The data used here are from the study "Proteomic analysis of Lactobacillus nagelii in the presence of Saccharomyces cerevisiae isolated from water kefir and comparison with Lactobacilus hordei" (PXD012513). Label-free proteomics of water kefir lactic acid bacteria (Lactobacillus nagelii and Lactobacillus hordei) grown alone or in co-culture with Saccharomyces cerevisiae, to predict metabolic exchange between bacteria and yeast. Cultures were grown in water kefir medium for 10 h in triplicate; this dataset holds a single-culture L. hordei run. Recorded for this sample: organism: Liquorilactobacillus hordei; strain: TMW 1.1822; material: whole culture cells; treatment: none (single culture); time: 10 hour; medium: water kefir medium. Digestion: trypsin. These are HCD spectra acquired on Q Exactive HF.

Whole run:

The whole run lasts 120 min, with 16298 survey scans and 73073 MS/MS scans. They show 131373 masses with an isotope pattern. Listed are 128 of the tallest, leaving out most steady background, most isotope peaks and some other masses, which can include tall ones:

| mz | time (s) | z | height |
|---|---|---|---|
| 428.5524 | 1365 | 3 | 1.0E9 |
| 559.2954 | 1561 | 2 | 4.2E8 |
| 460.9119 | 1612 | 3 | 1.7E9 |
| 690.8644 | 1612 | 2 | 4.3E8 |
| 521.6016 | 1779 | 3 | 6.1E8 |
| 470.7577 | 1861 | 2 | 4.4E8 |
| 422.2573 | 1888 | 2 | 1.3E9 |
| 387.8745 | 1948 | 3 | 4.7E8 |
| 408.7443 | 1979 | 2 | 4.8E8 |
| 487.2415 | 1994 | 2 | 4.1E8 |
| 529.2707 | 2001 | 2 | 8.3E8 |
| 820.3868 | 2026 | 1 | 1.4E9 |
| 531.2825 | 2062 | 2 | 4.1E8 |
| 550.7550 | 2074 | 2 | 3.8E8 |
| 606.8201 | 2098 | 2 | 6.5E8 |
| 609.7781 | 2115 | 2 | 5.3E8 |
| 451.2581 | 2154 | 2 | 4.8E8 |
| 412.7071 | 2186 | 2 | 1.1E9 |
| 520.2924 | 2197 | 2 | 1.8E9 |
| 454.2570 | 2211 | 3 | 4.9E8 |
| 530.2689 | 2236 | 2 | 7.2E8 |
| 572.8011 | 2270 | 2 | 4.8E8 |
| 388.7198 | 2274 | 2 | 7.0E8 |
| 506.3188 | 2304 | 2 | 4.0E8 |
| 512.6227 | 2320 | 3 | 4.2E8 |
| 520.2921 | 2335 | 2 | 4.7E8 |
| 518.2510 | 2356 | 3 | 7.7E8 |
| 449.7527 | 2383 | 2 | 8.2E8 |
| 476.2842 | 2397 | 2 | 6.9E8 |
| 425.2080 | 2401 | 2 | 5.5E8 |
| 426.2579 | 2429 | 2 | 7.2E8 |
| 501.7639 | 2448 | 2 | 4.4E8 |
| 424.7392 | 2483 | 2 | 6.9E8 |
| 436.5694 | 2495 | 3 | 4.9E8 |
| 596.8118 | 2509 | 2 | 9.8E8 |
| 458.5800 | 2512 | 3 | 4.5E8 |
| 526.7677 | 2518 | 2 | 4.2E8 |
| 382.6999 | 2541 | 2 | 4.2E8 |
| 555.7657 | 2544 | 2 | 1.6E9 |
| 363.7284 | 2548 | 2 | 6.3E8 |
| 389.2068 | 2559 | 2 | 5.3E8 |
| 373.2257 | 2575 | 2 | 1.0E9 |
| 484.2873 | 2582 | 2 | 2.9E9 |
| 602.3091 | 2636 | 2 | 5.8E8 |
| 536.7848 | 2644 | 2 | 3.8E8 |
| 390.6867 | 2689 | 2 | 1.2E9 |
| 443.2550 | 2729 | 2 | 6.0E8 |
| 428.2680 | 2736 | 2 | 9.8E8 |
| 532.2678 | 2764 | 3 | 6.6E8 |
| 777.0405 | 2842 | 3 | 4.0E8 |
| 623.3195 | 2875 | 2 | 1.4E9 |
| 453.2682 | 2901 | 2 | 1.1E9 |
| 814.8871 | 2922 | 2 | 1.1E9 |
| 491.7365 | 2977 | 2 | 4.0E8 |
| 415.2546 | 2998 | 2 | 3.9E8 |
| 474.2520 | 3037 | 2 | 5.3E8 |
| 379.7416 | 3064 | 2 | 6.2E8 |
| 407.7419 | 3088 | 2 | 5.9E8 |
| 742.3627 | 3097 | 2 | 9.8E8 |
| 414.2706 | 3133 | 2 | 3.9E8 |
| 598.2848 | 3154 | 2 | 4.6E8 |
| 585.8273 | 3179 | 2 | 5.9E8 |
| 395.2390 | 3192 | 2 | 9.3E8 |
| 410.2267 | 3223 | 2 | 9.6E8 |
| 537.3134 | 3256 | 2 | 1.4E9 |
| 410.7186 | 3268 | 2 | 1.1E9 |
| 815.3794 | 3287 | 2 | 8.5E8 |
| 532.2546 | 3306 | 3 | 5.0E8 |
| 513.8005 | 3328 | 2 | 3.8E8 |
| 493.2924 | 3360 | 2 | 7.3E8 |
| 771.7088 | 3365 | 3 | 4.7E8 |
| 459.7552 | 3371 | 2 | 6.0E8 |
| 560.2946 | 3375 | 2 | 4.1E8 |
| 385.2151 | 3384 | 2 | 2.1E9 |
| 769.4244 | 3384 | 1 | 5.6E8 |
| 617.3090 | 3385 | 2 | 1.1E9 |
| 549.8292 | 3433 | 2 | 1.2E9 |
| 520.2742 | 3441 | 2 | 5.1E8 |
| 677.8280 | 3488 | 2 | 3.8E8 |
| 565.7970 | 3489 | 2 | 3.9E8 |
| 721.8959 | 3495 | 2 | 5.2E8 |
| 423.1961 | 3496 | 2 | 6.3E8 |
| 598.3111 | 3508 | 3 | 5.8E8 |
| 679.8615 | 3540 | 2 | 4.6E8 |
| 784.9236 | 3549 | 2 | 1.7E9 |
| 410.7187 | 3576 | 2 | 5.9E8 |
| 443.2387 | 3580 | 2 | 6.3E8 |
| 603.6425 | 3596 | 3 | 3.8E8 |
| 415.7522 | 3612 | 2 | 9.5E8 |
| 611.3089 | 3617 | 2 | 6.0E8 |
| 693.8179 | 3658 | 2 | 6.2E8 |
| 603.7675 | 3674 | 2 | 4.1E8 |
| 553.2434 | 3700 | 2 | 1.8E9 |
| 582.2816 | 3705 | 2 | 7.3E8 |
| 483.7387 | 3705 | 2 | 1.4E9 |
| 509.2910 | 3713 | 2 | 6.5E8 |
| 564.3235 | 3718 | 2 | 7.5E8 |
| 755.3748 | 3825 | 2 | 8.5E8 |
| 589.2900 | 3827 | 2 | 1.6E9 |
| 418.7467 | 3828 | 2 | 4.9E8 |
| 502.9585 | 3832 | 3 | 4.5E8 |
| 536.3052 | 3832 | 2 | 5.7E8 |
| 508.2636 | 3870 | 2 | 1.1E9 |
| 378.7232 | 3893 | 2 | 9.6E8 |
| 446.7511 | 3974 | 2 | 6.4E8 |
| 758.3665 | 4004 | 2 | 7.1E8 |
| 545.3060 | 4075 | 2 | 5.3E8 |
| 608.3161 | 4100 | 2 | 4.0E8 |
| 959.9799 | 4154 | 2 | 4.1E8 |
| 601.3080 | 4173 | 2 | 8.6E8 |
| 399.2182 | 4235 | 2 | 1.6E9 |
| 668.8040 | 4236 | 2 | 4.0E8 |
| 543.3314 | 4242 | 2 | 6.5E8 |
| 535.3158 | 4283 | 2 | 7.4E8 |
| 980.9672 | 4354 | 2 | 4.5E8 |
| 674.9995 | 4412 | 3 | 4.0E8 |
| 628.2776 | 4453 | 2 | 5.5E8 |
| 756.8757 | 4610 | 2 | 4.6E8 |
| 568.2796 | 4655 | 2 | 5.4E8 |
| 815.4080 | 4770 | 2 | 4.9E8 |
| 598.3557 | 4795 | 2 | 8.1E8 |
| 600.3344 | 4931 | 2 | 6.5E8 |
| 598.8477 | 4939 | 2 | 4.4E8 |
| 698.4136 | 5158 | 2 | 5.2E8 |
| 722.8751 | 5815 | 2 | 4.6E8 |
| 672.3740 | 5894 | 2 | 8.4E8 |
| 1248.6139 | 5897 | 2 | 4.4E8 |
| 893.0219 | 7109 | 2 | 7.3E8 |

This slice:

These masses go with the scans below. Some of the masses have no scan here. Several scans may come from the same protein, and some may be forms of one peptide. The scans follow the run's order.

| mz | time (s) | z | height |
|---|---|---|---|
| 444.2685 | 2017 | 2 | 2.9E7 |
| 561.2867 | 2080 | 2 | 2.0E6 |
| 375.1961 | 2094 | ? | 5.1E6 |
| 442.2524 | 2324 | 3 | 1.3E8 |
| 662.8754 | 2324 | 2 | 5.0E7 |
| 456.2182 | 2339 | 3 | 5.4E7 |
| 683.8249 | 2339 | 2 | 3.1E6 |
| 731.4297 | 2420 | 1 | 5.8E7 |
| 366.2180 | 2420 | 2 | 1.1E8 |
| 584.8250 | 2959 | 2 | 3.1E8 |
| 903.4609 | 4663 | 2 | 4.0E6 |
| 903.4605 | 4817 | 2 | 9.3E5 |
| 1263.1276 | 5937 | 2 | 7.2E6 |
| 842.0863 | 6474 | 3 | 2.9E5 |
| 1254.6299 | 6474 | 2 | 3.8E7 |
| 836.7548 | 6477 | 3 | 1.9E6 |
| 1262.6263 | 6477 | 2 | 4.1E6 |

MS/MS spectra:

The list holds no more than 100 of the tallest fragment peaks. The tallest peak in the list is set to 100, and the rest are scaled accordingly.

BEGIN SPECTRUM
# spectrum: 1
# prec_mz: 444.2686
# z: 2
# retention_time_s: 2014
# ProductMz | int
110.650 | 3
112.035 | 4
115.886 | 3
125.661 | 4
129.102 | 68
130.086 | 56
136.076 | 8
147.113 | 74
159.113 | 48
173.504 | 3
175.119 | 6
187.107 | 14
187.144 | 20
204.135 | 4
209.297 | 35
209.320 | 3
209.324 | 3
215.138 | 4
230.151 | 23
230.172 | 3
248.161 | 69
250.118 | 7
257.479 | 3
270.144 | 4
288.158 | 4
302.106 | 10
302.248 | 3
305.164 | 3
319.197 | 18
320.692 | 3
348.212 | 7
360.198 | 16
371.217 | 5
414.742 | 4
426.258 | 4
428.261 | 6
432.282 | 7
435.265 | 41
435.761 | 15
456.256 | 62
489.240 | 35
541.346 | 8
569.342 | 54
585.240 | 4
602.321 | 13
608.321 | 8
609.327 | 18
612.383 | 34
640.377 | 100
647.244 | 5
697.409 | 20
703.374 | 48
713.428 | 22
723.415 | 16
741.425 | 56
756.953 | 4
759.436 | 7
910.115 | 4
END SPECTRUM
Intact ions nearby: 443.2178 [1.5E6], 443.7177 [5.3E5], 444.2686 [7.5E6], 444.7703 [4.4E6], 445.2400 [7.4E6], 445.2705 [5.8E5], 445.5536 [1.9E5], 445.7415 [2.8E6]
Fragment matches:
- y1, 147.113
- y2, 248.161
- y3, 319.197
- y4, 432.282
- b4, 456.256
- b5, 569.342
- b6, 640.377
- b6^2, 320.692
- b7, 741.425
- b7^2, 371.217
- y1-H2O, 129.102
- y1-NH3, 130.086
- y2-H2O, 230.151
- b7-H2O, 723.415
- a4, 428.261
- a5, 541.346
- a6, 612.383
- a7, 713.428
- parent-H2O^2, 435.265
- parent-NH3^2, 435.761
Ranking:
* RGIELATK	very high

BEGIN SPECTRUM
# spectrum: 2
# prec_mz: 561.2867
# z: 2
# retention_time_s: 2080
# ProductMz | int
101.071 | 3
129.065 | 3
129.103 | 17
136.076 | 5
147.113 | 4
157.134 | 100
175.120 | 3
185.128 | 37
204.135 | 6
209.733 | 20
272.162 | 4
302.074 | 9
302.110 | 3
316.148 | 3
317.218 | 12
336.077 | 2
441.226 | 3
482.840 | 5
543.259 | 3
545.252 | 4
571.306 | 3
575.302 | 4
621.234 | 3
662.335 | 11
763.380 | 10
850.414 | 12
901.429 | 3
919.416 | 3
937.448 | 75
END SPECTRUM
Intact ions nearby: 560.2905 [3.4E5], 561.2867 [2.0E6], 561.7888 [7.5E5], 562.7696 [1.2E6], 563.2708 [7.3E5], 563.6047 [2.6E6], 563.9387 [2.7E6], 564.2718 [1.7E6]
Fragment matches:
- y1, 147.113
- y2, 204.135
- y3, 317.218
- y5, 575.302
- y6, 662.335
- y7, 763.380
- y8, 850.414
- y9, 937.448
- b2, 185.128
- b3, 272.162
- y1-H2O, 129.103
- a2, 157.134
Ranking:
* AISSTSEEIGK	very high

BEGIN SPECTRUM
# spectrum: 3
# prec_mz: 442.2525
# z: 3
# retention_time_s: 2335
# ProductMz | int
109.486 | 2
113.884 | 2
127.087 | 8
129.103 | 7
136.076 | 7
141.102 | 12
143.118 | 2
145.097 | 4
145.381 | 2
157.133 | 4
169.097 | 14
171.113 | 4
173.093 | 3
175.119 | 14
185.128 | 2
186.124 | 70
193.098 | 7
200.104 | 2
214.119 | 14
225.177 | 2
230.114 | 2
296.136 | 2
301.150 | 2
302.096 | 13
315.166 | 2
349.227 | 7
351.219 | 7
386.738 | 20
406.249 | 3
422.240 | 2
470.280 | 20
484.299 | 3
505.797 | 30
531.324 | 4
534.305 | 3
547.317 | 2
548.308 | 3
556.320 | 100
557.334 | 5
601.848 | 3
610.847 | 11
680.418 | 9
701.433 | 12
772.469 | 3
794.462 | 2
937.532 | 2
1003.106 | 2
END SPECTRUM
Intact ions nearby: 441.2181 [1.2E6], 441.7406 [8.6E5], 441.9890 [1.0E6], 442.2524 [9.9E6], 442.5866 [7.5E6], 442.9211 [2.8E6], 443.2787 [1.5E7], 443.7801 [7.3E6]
Fragment matches:
- y1, 175.119
- y6^2, 349.227
- y7^2, 406.249
- y9^2, 470.280
- y10^2, 505.797
- y11^2, 556.320
- b2, 214.119
- b3, 315.166
- y4-NH3, 484.299
- y6-NH3, 680.418
- y7-NH3, 794.462
- y11-H2O^2, 547.317
- a2, 186.124
- int GI-CO, 143.118
- int TA-CO, 145.097
- int GI, 171.113
- int TA, 173.093
- int AGA, 200.104
- int TAG, 230.114
- int TAGA, 301.150
Ranking:
* NVTAGANPVGIRR	very high

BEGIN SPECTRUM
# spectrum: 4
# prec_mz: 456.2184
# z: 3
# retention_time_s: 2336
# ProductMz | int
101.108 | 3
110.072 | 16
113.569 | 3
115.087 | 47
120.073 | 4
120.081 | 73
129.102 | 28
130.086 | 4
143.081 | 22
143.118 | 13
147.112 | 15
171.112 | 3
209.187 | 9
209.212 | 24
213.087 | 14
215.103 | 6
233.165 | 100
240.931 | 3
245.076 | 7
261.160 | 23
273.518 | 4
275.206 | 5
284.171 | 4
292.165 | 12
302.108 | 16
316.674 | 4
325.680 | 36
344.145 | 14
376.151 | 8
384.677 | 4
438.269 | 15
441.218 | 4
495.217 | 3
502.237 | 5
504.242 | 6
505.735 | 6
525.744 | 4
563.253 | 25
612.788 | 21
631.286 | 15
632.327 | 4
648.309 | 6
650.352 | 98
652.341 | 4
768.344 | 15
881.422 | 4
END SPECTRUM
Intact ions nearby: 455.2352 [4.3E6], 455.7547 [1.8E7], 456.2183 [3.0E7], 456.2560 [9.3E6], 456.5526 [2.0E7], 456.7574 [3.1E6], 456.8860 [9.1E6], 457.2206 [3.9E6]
Fragment matches:
- y1, 147.112
- y2, 284.171
- y4, 502.237
- y5, 631.286
- y6, 768.344
- y6^2, 384.677
- y7, 881.422
- y7^2, 441.218
- y8^2, 505.735
- y9^2, 563.253
- y10^2, 612.788
- y11^2, 648.309
- b2, 143.081
- y1-H2O, 129.102
- y1-NH3, 130.086
- a2, 115.087
- int VDE, 344.145
- int DELH, 495.217
- imm K, 101.108
- imm H, 110.072
Ranking:
* AAVDELHEMSHK	very high

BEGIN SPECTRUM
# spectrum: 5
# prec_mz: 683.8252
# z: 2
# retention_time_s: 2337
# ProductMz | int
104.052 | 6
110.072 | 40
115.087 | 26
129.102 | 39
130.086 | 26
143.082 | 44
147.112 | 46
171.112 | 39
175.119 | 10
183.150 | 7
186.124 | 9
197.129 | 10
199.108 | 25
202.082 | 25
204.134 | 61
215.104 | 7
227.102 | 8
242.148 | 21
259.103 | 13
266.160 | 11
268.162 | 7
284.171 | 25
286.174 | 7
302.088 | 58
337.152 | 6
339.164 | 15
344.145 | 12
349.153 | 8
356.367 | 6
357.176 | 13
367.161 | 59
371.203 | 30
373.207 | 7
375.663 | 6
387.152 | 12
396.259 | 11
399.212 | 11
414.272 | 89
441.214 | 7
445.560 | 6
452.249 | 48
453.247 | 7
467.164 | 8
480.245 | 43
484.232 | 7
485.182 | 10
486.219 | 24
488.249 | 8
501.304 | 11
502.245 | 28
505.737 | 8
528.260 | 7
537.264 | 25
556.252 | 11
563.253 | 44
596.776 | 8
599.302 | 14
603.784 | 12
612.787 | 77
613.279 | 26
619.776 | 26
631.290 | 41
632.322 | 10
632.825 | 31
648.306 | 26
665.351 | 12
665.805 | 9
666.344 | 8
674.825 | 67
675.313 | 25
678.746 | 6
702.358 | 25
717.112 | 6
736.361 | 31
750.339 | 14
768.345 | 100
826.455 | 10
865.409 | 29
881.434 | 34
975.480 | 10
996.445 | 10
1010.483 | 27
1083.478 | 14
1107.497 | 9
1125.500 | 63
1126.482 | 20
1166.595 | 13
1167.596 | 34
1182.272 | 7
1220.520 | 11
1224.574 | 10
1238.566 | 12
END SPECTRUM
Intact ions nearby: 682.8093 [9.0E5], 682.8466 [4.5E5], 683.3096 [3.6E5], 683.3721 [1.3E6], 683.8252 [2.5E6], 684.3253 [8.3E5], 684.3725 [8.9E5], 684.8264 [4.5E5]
The same neutral mass as scan 4, at another charge and at about the same time. Recurring here: scan 4's y5, y6, y7, y7^2, y8^2, y9^2, y10^2 and y11^2.
Fragment matches:
- y1, 147.112
- y2, 284.171
- y3, 371.203
- y4, 502.245
- y5, 631.290
- y6, 768.345
- y7, 881.434
- y7^2, 441.214
- y8, 1010.483
- y8^2, 505.737
- y9, 1125.500
- y9^2, 563.253
- y10, 1224.574
- y10^2, 612.787
- y11^2, 648.306
- b2, 143.082
- b3, 242.148
- b4, 357.176
- b5, 486.219
- b6, 599.302
- b7, 736.361
- b8, 865.409
- b9, 996.445
- b10, 1083.478
- b11, 1220.520
- y1-H2O, 129.102
- y1-NH3, 130.086
- y2-H2O, 266.160
- y4-H2O, 484.232
- y5-H2O, 613.279
- y6-H2O, 750.339
- y9-H2O, 1107.497
- y10-H2O^2, 603.784
- b4-H2O, 339.164
- a2, 115.087
- parent-H2O^2, 674.825
- parent-NH3^2, 675.313
- int AV, 171.112
- int VD, 215.104
- int VDE, 344.145
- int HEMS, 485.182
- imm M, 104.052
- imm H, 110.072
Ranking:
* AAVDELHEMSHK	very high

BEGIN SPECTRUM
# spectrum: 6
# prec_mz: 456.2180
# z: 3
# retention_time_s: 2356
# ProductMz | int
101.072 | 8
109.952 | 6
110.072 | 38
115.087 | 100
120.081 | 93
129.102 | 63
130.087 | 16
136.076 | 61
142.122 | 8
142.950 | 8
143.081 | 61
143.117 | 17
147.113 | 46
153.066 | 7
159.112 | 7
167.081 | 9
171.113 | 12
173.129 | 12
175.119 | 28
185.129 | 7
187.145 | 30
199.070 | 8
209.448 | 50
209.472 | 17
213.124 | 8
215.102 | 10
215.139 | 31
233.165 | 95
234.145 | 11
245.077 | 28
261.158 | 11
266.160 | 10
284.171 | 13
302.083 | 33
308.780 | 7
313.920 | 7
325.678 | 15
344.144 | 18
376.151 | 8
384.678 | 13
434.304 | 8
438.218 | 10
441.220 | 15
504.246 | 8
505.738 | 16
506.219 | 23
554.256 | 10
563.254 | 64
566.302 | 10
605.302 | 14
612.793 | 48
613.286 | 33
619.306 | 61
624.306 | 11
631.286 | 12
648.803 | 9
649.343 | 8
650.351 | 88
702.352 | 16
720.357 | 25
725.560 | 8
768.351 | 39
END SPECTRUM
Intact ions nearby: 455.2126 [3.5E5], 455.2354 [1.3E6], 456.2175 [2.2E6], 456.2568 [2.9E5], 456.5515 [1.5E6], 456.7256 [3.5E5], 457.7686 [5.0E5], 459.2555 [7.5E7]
The same precursor as scan 4 and at about the same time. The peaks in common include that scan's y2, y5, y6, y6^2, y7^2, y8^2, y9^2 and y10^2.
Fragment matches:
- y1, 147.113
- y2, 284.171
- y5, 631.286
- y6, 768.351
- y6^2, 384.678
- y7^2, 441.220
- y8^2, 505.738
- y9^2, 563.254
- y10^2, 612.793
- b2, 143.081
- y1-H2O, 129.102
- y1-NH3, 130.087
- y2-H2O, 266.160
- y5-H2O, 613.286
- y9-H2O^2, 554.256
- a2, 115.087
- int VDE, 344.144
- imm H, 110.072
Ranking:
* AAVDELHEMSHK	very high

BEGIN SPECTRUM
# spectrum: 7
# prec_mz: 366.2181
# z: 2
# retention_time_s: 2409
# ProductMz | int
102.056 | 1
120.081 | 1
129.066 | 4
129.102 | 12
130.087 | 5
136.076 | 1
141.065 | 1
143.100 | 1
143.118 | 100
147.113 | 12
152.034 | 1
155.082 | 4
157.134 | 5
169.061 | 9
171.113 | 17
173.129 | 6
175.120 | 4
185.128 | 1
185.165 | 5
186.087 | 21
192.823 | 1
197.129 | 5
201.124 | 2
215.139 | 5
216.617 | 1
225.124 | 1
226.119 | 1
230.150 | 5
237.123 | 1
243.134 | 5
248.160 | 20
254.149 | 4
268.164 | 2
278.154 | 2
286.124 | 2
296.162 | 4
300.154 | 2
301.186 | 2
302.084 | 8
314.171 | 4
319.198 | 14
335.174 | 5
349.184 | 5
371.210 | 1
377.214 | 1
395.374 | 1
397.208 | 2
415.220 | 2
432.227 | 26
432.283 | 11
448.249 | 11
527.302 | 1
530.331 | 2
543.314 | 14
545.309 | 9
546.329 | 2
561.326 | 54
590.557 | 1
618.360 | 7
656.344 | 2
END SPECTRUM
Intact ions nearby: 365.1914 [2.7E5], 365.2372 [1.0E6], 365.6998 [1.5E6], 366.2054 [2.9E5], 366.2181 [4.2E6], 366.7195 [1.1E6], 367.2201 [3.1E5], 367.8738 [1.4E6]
Compared with scan 1, the neutral mass is about 156.10 Da lighter. Recurring here: that scan's y1, y2, y3 and y4. Moved by the same mass: that scan's b4 to 300.154 (b3 here).
Fragment matches:
- y1, 147.113
- y2, 248.160
- y3, 319.198
- y4, 432.283
- y5, 561.326
- b2, 171.113
- b3, 300.154
- y1-H2O, 129.102
- y1-NH3, 130.087
- y2-H2O, 230.150
- y3-H2O, 301.186
- y5-H2O, 543.314
- a2, 143.118
- int LA-CO, 157.134
- int LA, 185.128
- int IE-CO, 215.139
- int IE-H2O, 225.124
- int IE, 243.134
- int ELA-H2O, 296.162
- int ELA, 314.171
- int ELAT, 415.220
- imm E, 102.056
Ranking:
* GIELATK	very high

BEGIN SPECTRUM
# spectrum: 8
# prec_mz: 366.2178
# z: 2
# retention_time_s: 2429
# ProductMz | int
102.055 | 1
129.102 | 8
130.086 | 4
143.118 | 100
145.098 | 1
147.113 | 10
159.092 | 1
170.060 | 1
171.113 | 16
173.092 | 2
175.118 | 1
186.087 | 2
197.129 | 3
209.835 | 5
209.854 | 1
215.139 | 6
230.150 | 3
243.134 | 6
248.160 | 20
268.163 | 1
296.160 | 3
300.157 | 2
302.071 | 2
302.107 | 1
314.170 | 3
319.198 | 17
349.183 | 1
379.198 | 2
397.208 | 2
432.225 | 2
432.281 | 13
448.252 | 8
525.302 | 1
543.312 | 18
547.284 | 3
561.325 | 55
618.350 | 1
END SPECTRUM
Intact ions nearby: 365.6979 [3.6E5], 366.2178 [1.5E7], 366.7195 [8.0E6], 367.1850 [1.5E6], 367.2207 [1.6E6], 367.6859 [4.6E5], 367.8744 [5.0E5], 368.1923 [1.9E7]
The same precursor as scan 7 and at about the same time. The peaks in common include that scan's b2, b3, y1, y2, y3, y4 and y5.
Fragment matches:
- y1, 147.113
- y2, 248.160
- y3, 319.198
- y4, 432.281
- y5, 561.325
- b2, 171.113
- b3, 300.157
- y1-H2O, 129.102
- y1-NH3, 130.086
- y2-H2O, 230.150
- y5-H2O, 543.312
- a2, 143.118
- int AT-CO, 145.098
- int AT, 173.092
- int IE-CO, 215.139
- int IE, 243.134
- int ELA-H2O, 296.160
- int ELA, 314.170
- imm E, 102.055
Ranking:
* GIELATK	very high

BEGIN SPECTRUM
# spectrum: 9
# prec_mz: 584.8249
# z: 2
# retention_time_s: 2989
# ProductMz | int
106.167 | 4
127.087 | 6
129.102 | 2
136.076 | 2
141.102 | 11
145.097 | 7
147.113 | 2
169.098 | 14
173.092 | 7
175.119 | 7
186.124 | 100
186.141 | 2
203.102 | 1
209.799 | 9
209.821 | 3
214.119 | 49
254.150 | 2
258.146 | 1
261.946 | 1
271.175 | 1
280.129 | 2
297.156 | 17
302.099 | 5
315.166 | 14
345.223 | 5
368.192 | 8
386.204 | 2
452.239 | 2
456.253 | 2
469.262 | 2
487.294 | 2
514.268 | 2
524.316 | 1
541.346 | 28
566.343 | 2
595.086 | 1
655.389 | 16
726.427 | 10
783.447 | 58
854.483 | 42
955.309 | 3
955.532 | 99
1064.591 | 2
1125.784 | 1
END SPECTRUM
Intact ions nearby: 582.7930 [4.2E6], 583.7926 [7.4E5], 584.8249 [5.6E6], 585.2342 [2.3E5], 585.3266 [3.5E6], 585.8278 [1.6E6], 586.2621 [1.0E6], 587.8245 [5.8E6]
Relative to scan 3, the neutral mass is about 156.10 Da lighter. Shared peaks include that scan's b2, b3 and y1.
Fragment matches:
- y1, 175.119
- y3, 345.223
- y5, 541.346
- y6, 655.389
- y7, 726.427
- y8, 783.447
- y9, 854.483
- y10, 955.532
- b2, 214.119
- b3, 315.166
- b4, 386.204
- y2-NH3, 271.175
- y5-NH3, 524.316
- y10-H2O^2, 469.262
- b3-H2O, 297.156
- b4-H2O, 368.192
- a2, 186.124
- int TA-CO, 145.097
- int TA, 173.092
- int PVG, 254.150
Ranking:
* NVTAGANPVGIR	very high

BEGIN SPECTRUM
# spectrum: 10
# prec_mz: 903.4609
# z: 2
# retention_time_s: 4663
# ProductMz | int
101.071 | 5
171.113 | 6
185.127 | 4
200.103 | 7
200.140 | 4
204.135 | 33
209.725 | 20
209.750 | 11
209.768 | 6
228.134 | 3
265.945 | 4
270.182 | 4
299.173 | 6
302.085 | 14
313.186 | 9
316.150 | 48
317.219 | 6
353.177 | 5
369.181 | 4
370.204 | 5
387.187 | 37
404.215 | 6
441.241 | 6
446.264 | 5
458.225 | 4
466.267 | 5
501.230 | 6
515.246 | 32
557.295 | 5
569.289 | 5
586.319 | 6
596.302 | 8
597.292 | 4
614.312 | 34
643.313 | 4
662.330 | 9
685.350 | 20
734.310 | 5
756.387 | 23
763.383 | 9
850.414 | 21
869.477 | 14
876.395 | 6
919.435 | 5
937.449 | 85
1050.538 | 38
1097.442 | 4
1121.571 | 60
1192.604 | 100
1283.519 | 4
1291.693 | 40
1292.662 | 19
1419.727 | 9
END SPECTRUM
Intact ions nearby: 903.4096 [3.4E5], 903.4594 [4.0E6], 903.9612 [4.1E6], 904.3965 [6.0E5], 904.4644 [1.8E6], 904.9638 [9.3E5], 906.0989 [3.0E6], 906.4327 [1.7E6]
Against scan 2, the neutral mass is about 684.35 Da heavier. The peaks in common include scan 2's y2, y3, y6, y7, y8 and y9. Shifted by that mass: scan 2's b2 to 869.477 (b9 here).
Fragment matches:
- y2, 204.135
- y3, 317.219
- y4, 446.264
- y6, 662.330
- y7, 763.383
- y8, 850.414
- y9, 937.449
- y10, 1050.538
- y11, 1121.571
- y12, 1192.604
- y13, 1291.693
- y14, 1419.727
- b3, 316.150
- b4, 387.187
- b5, 515.246
- b6, 614.312
- b7, 685.350
- b8, 756.387
- b9, 869.477
- y5-H2O, 557.295
- y9-H2O, 919.435
- b4-H2O, 369.181
- b6-H2O, 596.302
- b6-NH3, 597.292
- a6, 586.319
- int VA, 171.113
- int IA, 185.127
- int AQ, 200.103
- int QV-CO, 200.140
- int QV, 228.134
- int AQV, 299.173
- int IAQ, 313.186
- imm Q, 101.071
Ranking:
* SDIAQVAAISSTSEEIGK	very high

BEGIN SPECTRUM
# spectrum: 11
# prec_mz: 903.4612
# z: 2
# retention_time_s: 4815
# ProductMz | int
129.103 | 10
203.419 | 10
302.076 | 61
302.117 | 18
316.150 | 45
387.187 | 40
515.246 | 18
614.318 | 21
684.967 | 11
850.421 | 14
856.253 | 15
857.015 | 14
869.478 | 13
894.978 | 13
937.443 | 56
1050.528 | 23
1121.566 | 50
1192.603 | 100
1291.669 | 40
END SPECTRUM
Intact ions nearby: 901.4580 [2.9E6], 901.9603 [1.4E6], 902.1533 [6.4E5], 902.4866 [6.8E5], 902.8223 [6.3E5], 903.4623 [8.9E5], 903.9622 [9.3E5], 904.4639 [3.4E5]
The same precursor as scan 10, but 3 min later. Shared peaks include scan 10's b6, b9, y8, y9, y10, y11, y12 and y13.
Fragment matches:
- y8, 850.421
- y9, 937.443
- y10, 1050.528
- y11, 1121.566
- y12, 1192.603
- y13, 1291.669
- b3, 316.150
- b4, 387.187
- b5, 515.246
- b6, 614.318
- b9, 869.478
- y1-H2O, 129.103
Ranking:
* SDIAQVAAISSTSEEIGK	high

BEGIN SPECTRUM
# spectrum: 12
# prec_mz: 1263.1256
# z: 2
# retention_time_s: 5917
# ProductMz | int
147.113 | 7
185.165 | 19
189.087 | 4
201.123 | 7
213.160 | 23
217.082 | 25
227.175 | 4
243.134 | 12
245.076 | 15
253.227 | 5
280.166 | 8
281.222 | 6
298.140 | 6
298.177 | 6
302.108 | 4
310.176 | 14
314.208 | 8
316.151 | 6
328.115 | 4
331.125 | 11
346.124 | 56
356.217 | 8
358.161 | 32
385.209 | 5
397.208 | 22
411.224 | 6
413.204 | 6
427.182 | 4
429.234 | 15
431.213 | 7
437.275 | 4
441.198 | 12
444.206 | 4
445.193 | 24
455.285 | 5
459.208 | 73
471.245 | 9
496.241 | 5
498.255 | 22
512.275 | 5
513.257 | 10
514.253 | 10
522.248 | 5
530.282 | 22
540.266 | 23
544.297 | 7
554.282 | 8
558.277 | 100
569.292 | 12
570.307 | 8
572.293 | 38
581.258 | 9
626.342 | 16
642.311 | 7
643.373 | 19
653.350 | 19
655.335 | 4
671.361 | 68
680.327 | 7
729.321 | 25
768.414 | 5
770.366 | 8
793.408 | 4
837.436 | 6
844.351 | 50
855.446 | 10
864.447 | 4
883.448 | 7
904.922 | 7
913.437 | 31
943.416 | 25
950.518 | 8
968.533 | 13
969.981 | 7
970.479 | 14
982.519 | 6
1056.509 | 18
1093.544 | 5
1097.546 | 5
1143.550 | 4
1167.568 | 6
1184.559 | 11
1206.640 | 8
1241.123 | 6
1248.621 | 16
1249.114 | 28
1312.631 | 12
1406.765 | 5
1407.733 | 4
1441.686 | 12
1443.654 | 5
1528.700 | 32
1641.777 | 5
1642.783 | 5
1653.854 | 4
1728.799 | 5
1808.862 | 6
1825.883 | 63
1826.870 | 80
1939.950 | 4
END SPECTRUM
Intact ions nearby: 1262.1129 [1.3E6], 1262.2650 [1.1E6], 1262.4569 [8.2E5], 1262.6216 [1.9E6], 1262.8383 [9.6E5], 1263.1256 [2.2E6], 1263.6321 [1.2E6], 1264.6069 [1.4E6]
Fragment matches:
- y1, 147.113
- y5, 581.258
- y6, 680.327
- y7, 793.408
- y8, 864.447
- y10, 1093.544
- y11, 1206.640
- y12^2, 653.350
- y13, 1406.765
- y22^2, 1097.546
- b3, 331.125
- b4, 444.206
- b4-NH3, 427.182
- b17-H2O, 1642.783
Ranking:
* TNDIAGDGTTTATVLTQAIVTEGM[Oxidation]K as its M+1 isotope	low
* TN[Deamidated]DIAGDGTTTATVLTQAIVTEGM[Oxidation]K	very low
Either deamidation, or the instrument picked a heavier isotope.

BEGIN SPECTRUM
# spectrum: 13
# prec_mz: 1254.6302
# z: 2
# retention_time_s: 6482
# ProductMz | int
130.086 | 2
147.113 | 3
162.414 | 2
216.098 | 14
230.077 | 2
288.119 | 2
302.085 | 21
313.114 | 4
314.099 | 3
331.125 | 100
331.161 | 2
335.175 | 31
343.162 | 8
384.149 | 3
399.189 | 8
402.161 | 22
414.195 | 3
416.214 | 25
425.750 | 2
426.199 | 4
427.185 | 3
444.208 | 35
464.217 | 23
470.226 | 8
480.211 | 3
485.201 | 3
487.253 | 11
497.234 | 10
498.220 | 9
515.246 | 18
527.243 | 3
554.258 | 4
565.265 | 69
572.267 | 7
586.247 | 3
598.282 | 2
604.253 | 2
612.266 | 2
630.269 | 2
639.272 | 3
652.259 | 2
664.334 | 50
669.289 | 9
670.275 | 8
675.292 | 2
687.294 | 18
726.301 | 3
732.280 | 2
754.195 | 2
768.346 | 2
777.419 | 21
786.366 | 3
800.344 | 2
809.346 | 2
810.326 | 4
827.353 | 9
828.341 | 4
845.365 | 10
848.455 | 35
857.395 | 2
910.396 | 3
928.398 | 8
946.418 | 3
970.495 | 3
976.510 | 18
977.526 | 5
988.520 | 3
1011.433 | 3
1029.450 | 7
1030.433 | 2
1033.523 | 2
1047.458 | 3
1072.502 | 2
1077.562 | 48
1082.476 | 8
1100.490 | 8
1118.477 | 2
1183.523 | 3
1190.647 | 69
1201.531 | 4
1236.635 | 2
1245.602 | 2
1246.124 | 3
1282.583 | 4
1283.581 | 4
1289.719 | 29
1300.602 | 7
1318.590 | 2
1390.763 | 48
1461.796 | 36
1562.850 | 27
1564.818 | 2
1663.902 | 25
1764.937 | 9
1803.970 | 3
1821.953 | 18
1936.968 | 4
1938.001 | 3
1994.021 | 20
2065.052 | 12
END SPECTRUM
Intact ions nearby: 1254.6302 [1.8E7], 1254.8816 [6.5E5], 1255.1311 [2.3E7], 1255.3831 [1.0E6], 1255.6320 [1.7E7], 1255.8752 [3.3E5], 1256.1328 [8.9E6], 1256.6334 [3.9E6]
Fragment matches:
- y1, 147.113
- y3, 335.175
- y4, 464.217
- y5, 565.265
- y6, 664.334
- y7, 777.419
- y8, 848.455
- y9, 976.510
- y10, 1077.562
- y11, 1190.647
- y12, 1289.719
- y13, 1390.763
- y14, 1461.796
- y15, 1562.850
- y16, 1663.902
- y17, 1764.937
- y18, 1821.953
- y19, 1936.968
- y20, 1994.021
- y21, 2065.052
- b2, 216.098
- b3, 331.125
- b4, 444.208
- b5, 515.246
- b6, 572.267
- b7, 687.294
- b9, 845.365
- b10, 946.418
- b11, 1047.458
- y1-NH3, 130.086
- y18-H2O, 1803.970
- b3-H2O, 313.114
- b3-NH3, 314.099
- b4-H2O, 426.199
- b4-NH3, 427.185
- b5-H2O, 497.234
- b5-NH3, 498.220
- b6-H2O, 554.258
- b7-H2O, 669.289
- b7-NH3, 670.275
- b8-H2O, 726.301
- b9-H2O, 827.353
- b9-NH3, 828.341
- b10-H2O, 928.398
- b11-H2O, 1029.450
- b11-NH3, 1030.433
- b12-H2O, 1100.490
- b13-H2O, 1201.531
- b14-H2O, 1300.602
- a4, 416.214
- a5, 487.253
- parent-NH3^2, 1246.124
- int ND, 230.077
- int TEG, 288.119
- int NDI, 343.162
- int NDIA, 414.195
Ranking:
* TNDIAGDGTTTATVLTQAIVTEGMK	very high

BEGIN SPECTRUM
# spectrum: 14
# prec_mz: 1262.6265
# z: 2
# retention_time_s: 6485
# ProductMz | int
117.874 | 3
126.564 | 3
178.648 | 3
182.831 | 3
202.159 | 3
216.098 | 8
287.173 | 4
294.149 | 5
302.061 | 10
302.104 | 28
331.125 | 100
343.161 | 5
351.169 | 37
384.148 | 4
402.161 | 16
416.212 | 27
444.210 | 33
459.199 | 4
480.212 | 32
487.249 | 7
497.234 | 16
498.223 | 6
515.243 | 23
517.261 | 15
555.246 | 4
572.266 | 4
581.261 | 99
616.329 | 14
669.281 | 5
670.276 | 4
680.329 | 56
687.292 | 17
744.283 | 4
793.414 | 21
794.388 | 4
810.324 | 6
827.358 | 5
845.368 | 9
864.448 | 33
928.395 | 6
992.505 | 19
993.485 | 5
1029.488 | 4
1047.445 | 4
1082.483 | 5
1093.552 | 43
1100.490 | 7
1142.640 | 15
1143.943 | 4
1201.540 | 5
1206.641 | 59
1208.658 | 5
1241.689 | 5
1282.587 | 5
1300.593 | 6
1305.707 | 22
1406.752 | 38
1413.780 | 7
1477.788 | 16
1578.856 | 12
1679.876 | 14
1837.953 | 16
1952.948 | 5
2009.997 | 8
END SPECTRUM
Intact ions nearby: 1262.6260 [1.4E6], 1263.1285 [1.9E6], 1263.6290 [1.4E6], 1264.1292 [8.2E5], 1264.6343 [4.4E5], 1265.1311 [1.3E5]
Relative to scan 13, the neutral mass is about 15.99 Da heavier. Shared peaks include scan 13's b2, b3, b4, b5, b6, b7, b9 and b11. Moved by the same mass: that scan's y3 to 351.169, y4 to 480.212, y5 to 581.261, y6 to 680.329, y7 to 793.414.
Fragment matches:
- y2, 294.149
- y3, 351.169
- y4, 480.212
- y5, 581.261
- y6, 680.329
- y7, 793.414
- y8, 864.448
- y9, 992.505
- y10, 1093.552
- y11, 1206.641
- y12, 1305.707
- y13, 1406.752
- y14, 1477.788
- y15, 1578.856
- y16, 1679.876
- y18, 1837.953
- y20, 2009.997
- b2, 216.098
- b3, 331.125
- b4, 444.210
- b5, 515.243
- b6, 572.266
- b7, 687.292
- b9, 845.368
- b11, 1047.445
- y3-CH4SO, 287.173
- y5-CH4SO, 517.261
- y6-CH4SO, 616.329
- y11-CH4SO, 1142.640
- b5-H2O, 497.234
- b5-NH3, 498.223
- b6-NH3, 555.246
- b7-H2O, 669.281
- b7-NH3, 670.276
- b9-H2O, 827.358
- b10-H2O, 928.395
- b12-H2O, 1100.490
- b13-H2O, 1201.540
- b14-H2O, 1300.593
- a4, 416.212
- a5, 487.249
- int NDI, 343.161
Ranking:
* TNDIAGDGTTTATVLTQAIVTEGM[Oxidation]K	very high

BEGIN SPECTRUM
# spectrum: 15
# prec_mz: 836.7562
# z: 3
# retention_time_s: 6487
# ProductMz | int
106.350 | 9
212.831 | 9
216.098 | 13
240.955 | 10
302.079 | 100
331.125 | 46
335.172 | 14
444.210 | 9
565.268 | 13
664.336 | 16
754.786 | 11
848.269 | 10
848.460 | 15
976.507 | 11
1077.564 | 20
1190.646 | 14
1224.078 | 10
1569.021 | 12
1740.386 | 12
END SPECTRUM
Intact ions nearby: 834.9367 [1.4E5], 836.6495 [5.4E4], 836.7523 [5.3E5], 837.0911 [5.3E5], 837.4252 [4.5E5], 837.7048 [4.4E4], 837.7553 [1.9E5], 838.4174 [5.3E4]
The same neutral mass as scan 13, in a different charge state and at about the same time. Recurring here: that scan's b4, y3, y5, y6, y8, y9, y10 and y11.
Fragment matches:
- y3, 335.172
- y5, 565.268
- y6, 664.336
- y8, 848.460
- y9, 976.507
- y10, 1077.564
- y11, 1190.646
- b2, 216.098
- b3, 331.125
- b4, 444.210
Ranking:
* TNDIAGDGTTTATVLTQAIVTEGMK	high

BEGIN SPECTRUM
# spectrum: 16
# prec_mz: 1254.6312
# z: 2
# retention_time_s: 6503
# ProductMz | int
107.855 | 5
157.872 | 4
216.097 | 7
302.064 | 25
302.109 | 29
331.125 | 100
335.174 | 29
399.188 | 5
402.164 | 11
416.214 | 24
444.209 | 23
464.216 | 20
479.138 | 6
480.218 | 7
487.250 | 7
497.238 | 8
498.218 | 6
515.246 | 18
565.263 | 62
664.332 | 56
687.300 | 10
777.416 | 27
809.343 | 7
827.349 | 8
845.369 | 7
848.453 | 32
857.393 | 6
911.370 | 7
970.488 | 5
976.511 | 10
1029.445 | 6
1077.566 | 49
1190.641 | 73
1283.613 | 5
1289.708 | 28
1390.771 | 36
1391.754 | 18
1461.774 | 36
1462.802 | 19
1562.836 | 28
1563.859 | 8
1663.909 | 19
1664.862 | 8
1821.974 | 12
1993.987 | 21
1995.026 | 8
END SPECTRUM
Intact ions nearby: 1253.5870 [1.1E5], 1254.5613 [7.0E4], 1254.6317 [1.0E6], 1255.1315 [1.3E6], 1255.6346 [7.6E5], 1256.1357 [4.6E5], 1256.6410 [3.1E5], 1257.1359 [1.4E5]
Same neutral mass as scan 15, at another charge and at about the same time. Recurring here: scan 15's b4, y3, y5, y6, y8, y9, y10 and y11.
Fragment matches:
- y3, 335.174
- y4, 464.216
- y5, 565.263
- y6, 664.332
- y7, 777.416
- y8, 848.453
- y9, 976.511
- y10, 1077.566
- y11, 1190.641
- y12, 1289.708
- y13, 1390.771
- y15, 1562.836
- y16, 1663.909
- y18, 1821.974
- y20, 1993.987
- b2, 216.097
- b3, 331.125
- b4, 444.209
- b5, 515.246
- b7, 687.300
- b9, 845.369
- b5-H2O, 497.238
- b5-NH3, 498.218
- b9-H2O, 827.349
- b11-H2O, 1029.445
- a4, 416.214
- a5, 487.250
Ranking:
* TNDIAGDGTTTATVLTQAIVTEGMK	very high

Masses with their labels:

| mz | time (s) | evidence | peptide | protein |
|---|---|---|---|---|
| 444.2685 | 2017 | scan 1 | RGIELATK | groEL |
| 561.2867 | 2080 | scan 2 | AISSTSEEIGK | groEL |
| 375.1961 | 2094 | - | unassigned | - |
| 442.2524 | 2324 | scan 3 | NVTAGANPVGIRR | groEL |
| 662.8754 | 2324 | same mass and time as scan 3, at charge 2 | NVTAGANPVGIRR | groEL |
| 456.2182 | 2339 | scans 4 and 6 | AAVDELHEMSHK | groEL |
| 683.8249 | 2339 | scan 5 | AAVDELHEMSHK | groEL |
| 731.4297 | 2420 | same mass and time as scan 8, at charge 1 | GIELATK | groEL |
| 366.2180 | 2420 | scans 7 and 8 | GIELATK | groEL |
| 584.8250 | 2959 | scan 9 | NVTAGANPVGIR | groEL |
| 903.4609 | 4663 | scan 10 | SDIAQVAAISSTSEEIGK | groEL |
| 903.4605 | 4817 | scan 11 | SDIAQVAAISSTSEEIGK | groEL |
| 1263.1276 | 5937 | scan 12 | TNDIAGDGTTTATVLTQAIVTEGM[Oxidation]K as its M+1 isotope (uncertain) | groEL, if the peptide is right |
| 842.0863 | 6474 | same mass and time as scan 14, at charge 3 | TNDIAGDGTTTATVLTQAIVTEGM[Oxidation]K | groEL |
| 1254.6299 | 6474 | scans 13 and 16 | TNDIAGDGTTTATVLTQAIVTEGMK | groEL |
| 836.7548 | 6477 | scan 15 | TNDIAGDGTTTATVLTQAIVTEGMK | groEL |
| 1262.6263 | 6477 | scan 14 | TNDIAGDGTTTATVLTQAIVTEGM[Oxidation]K | groEL |

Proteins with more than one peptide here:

- Scans 1, 2, 3, 4, 5, 6, 7, 8, 9, 10, 11, 13, 14, 15 and 16: 8 peptides of Chaperonin GroEL (groEL, A0A3Q8CLF6, Liquorilactobacillus hordei). These scans cover residues 80-136 and 141-158 of its 540 residues. Scan 12 may belong here too.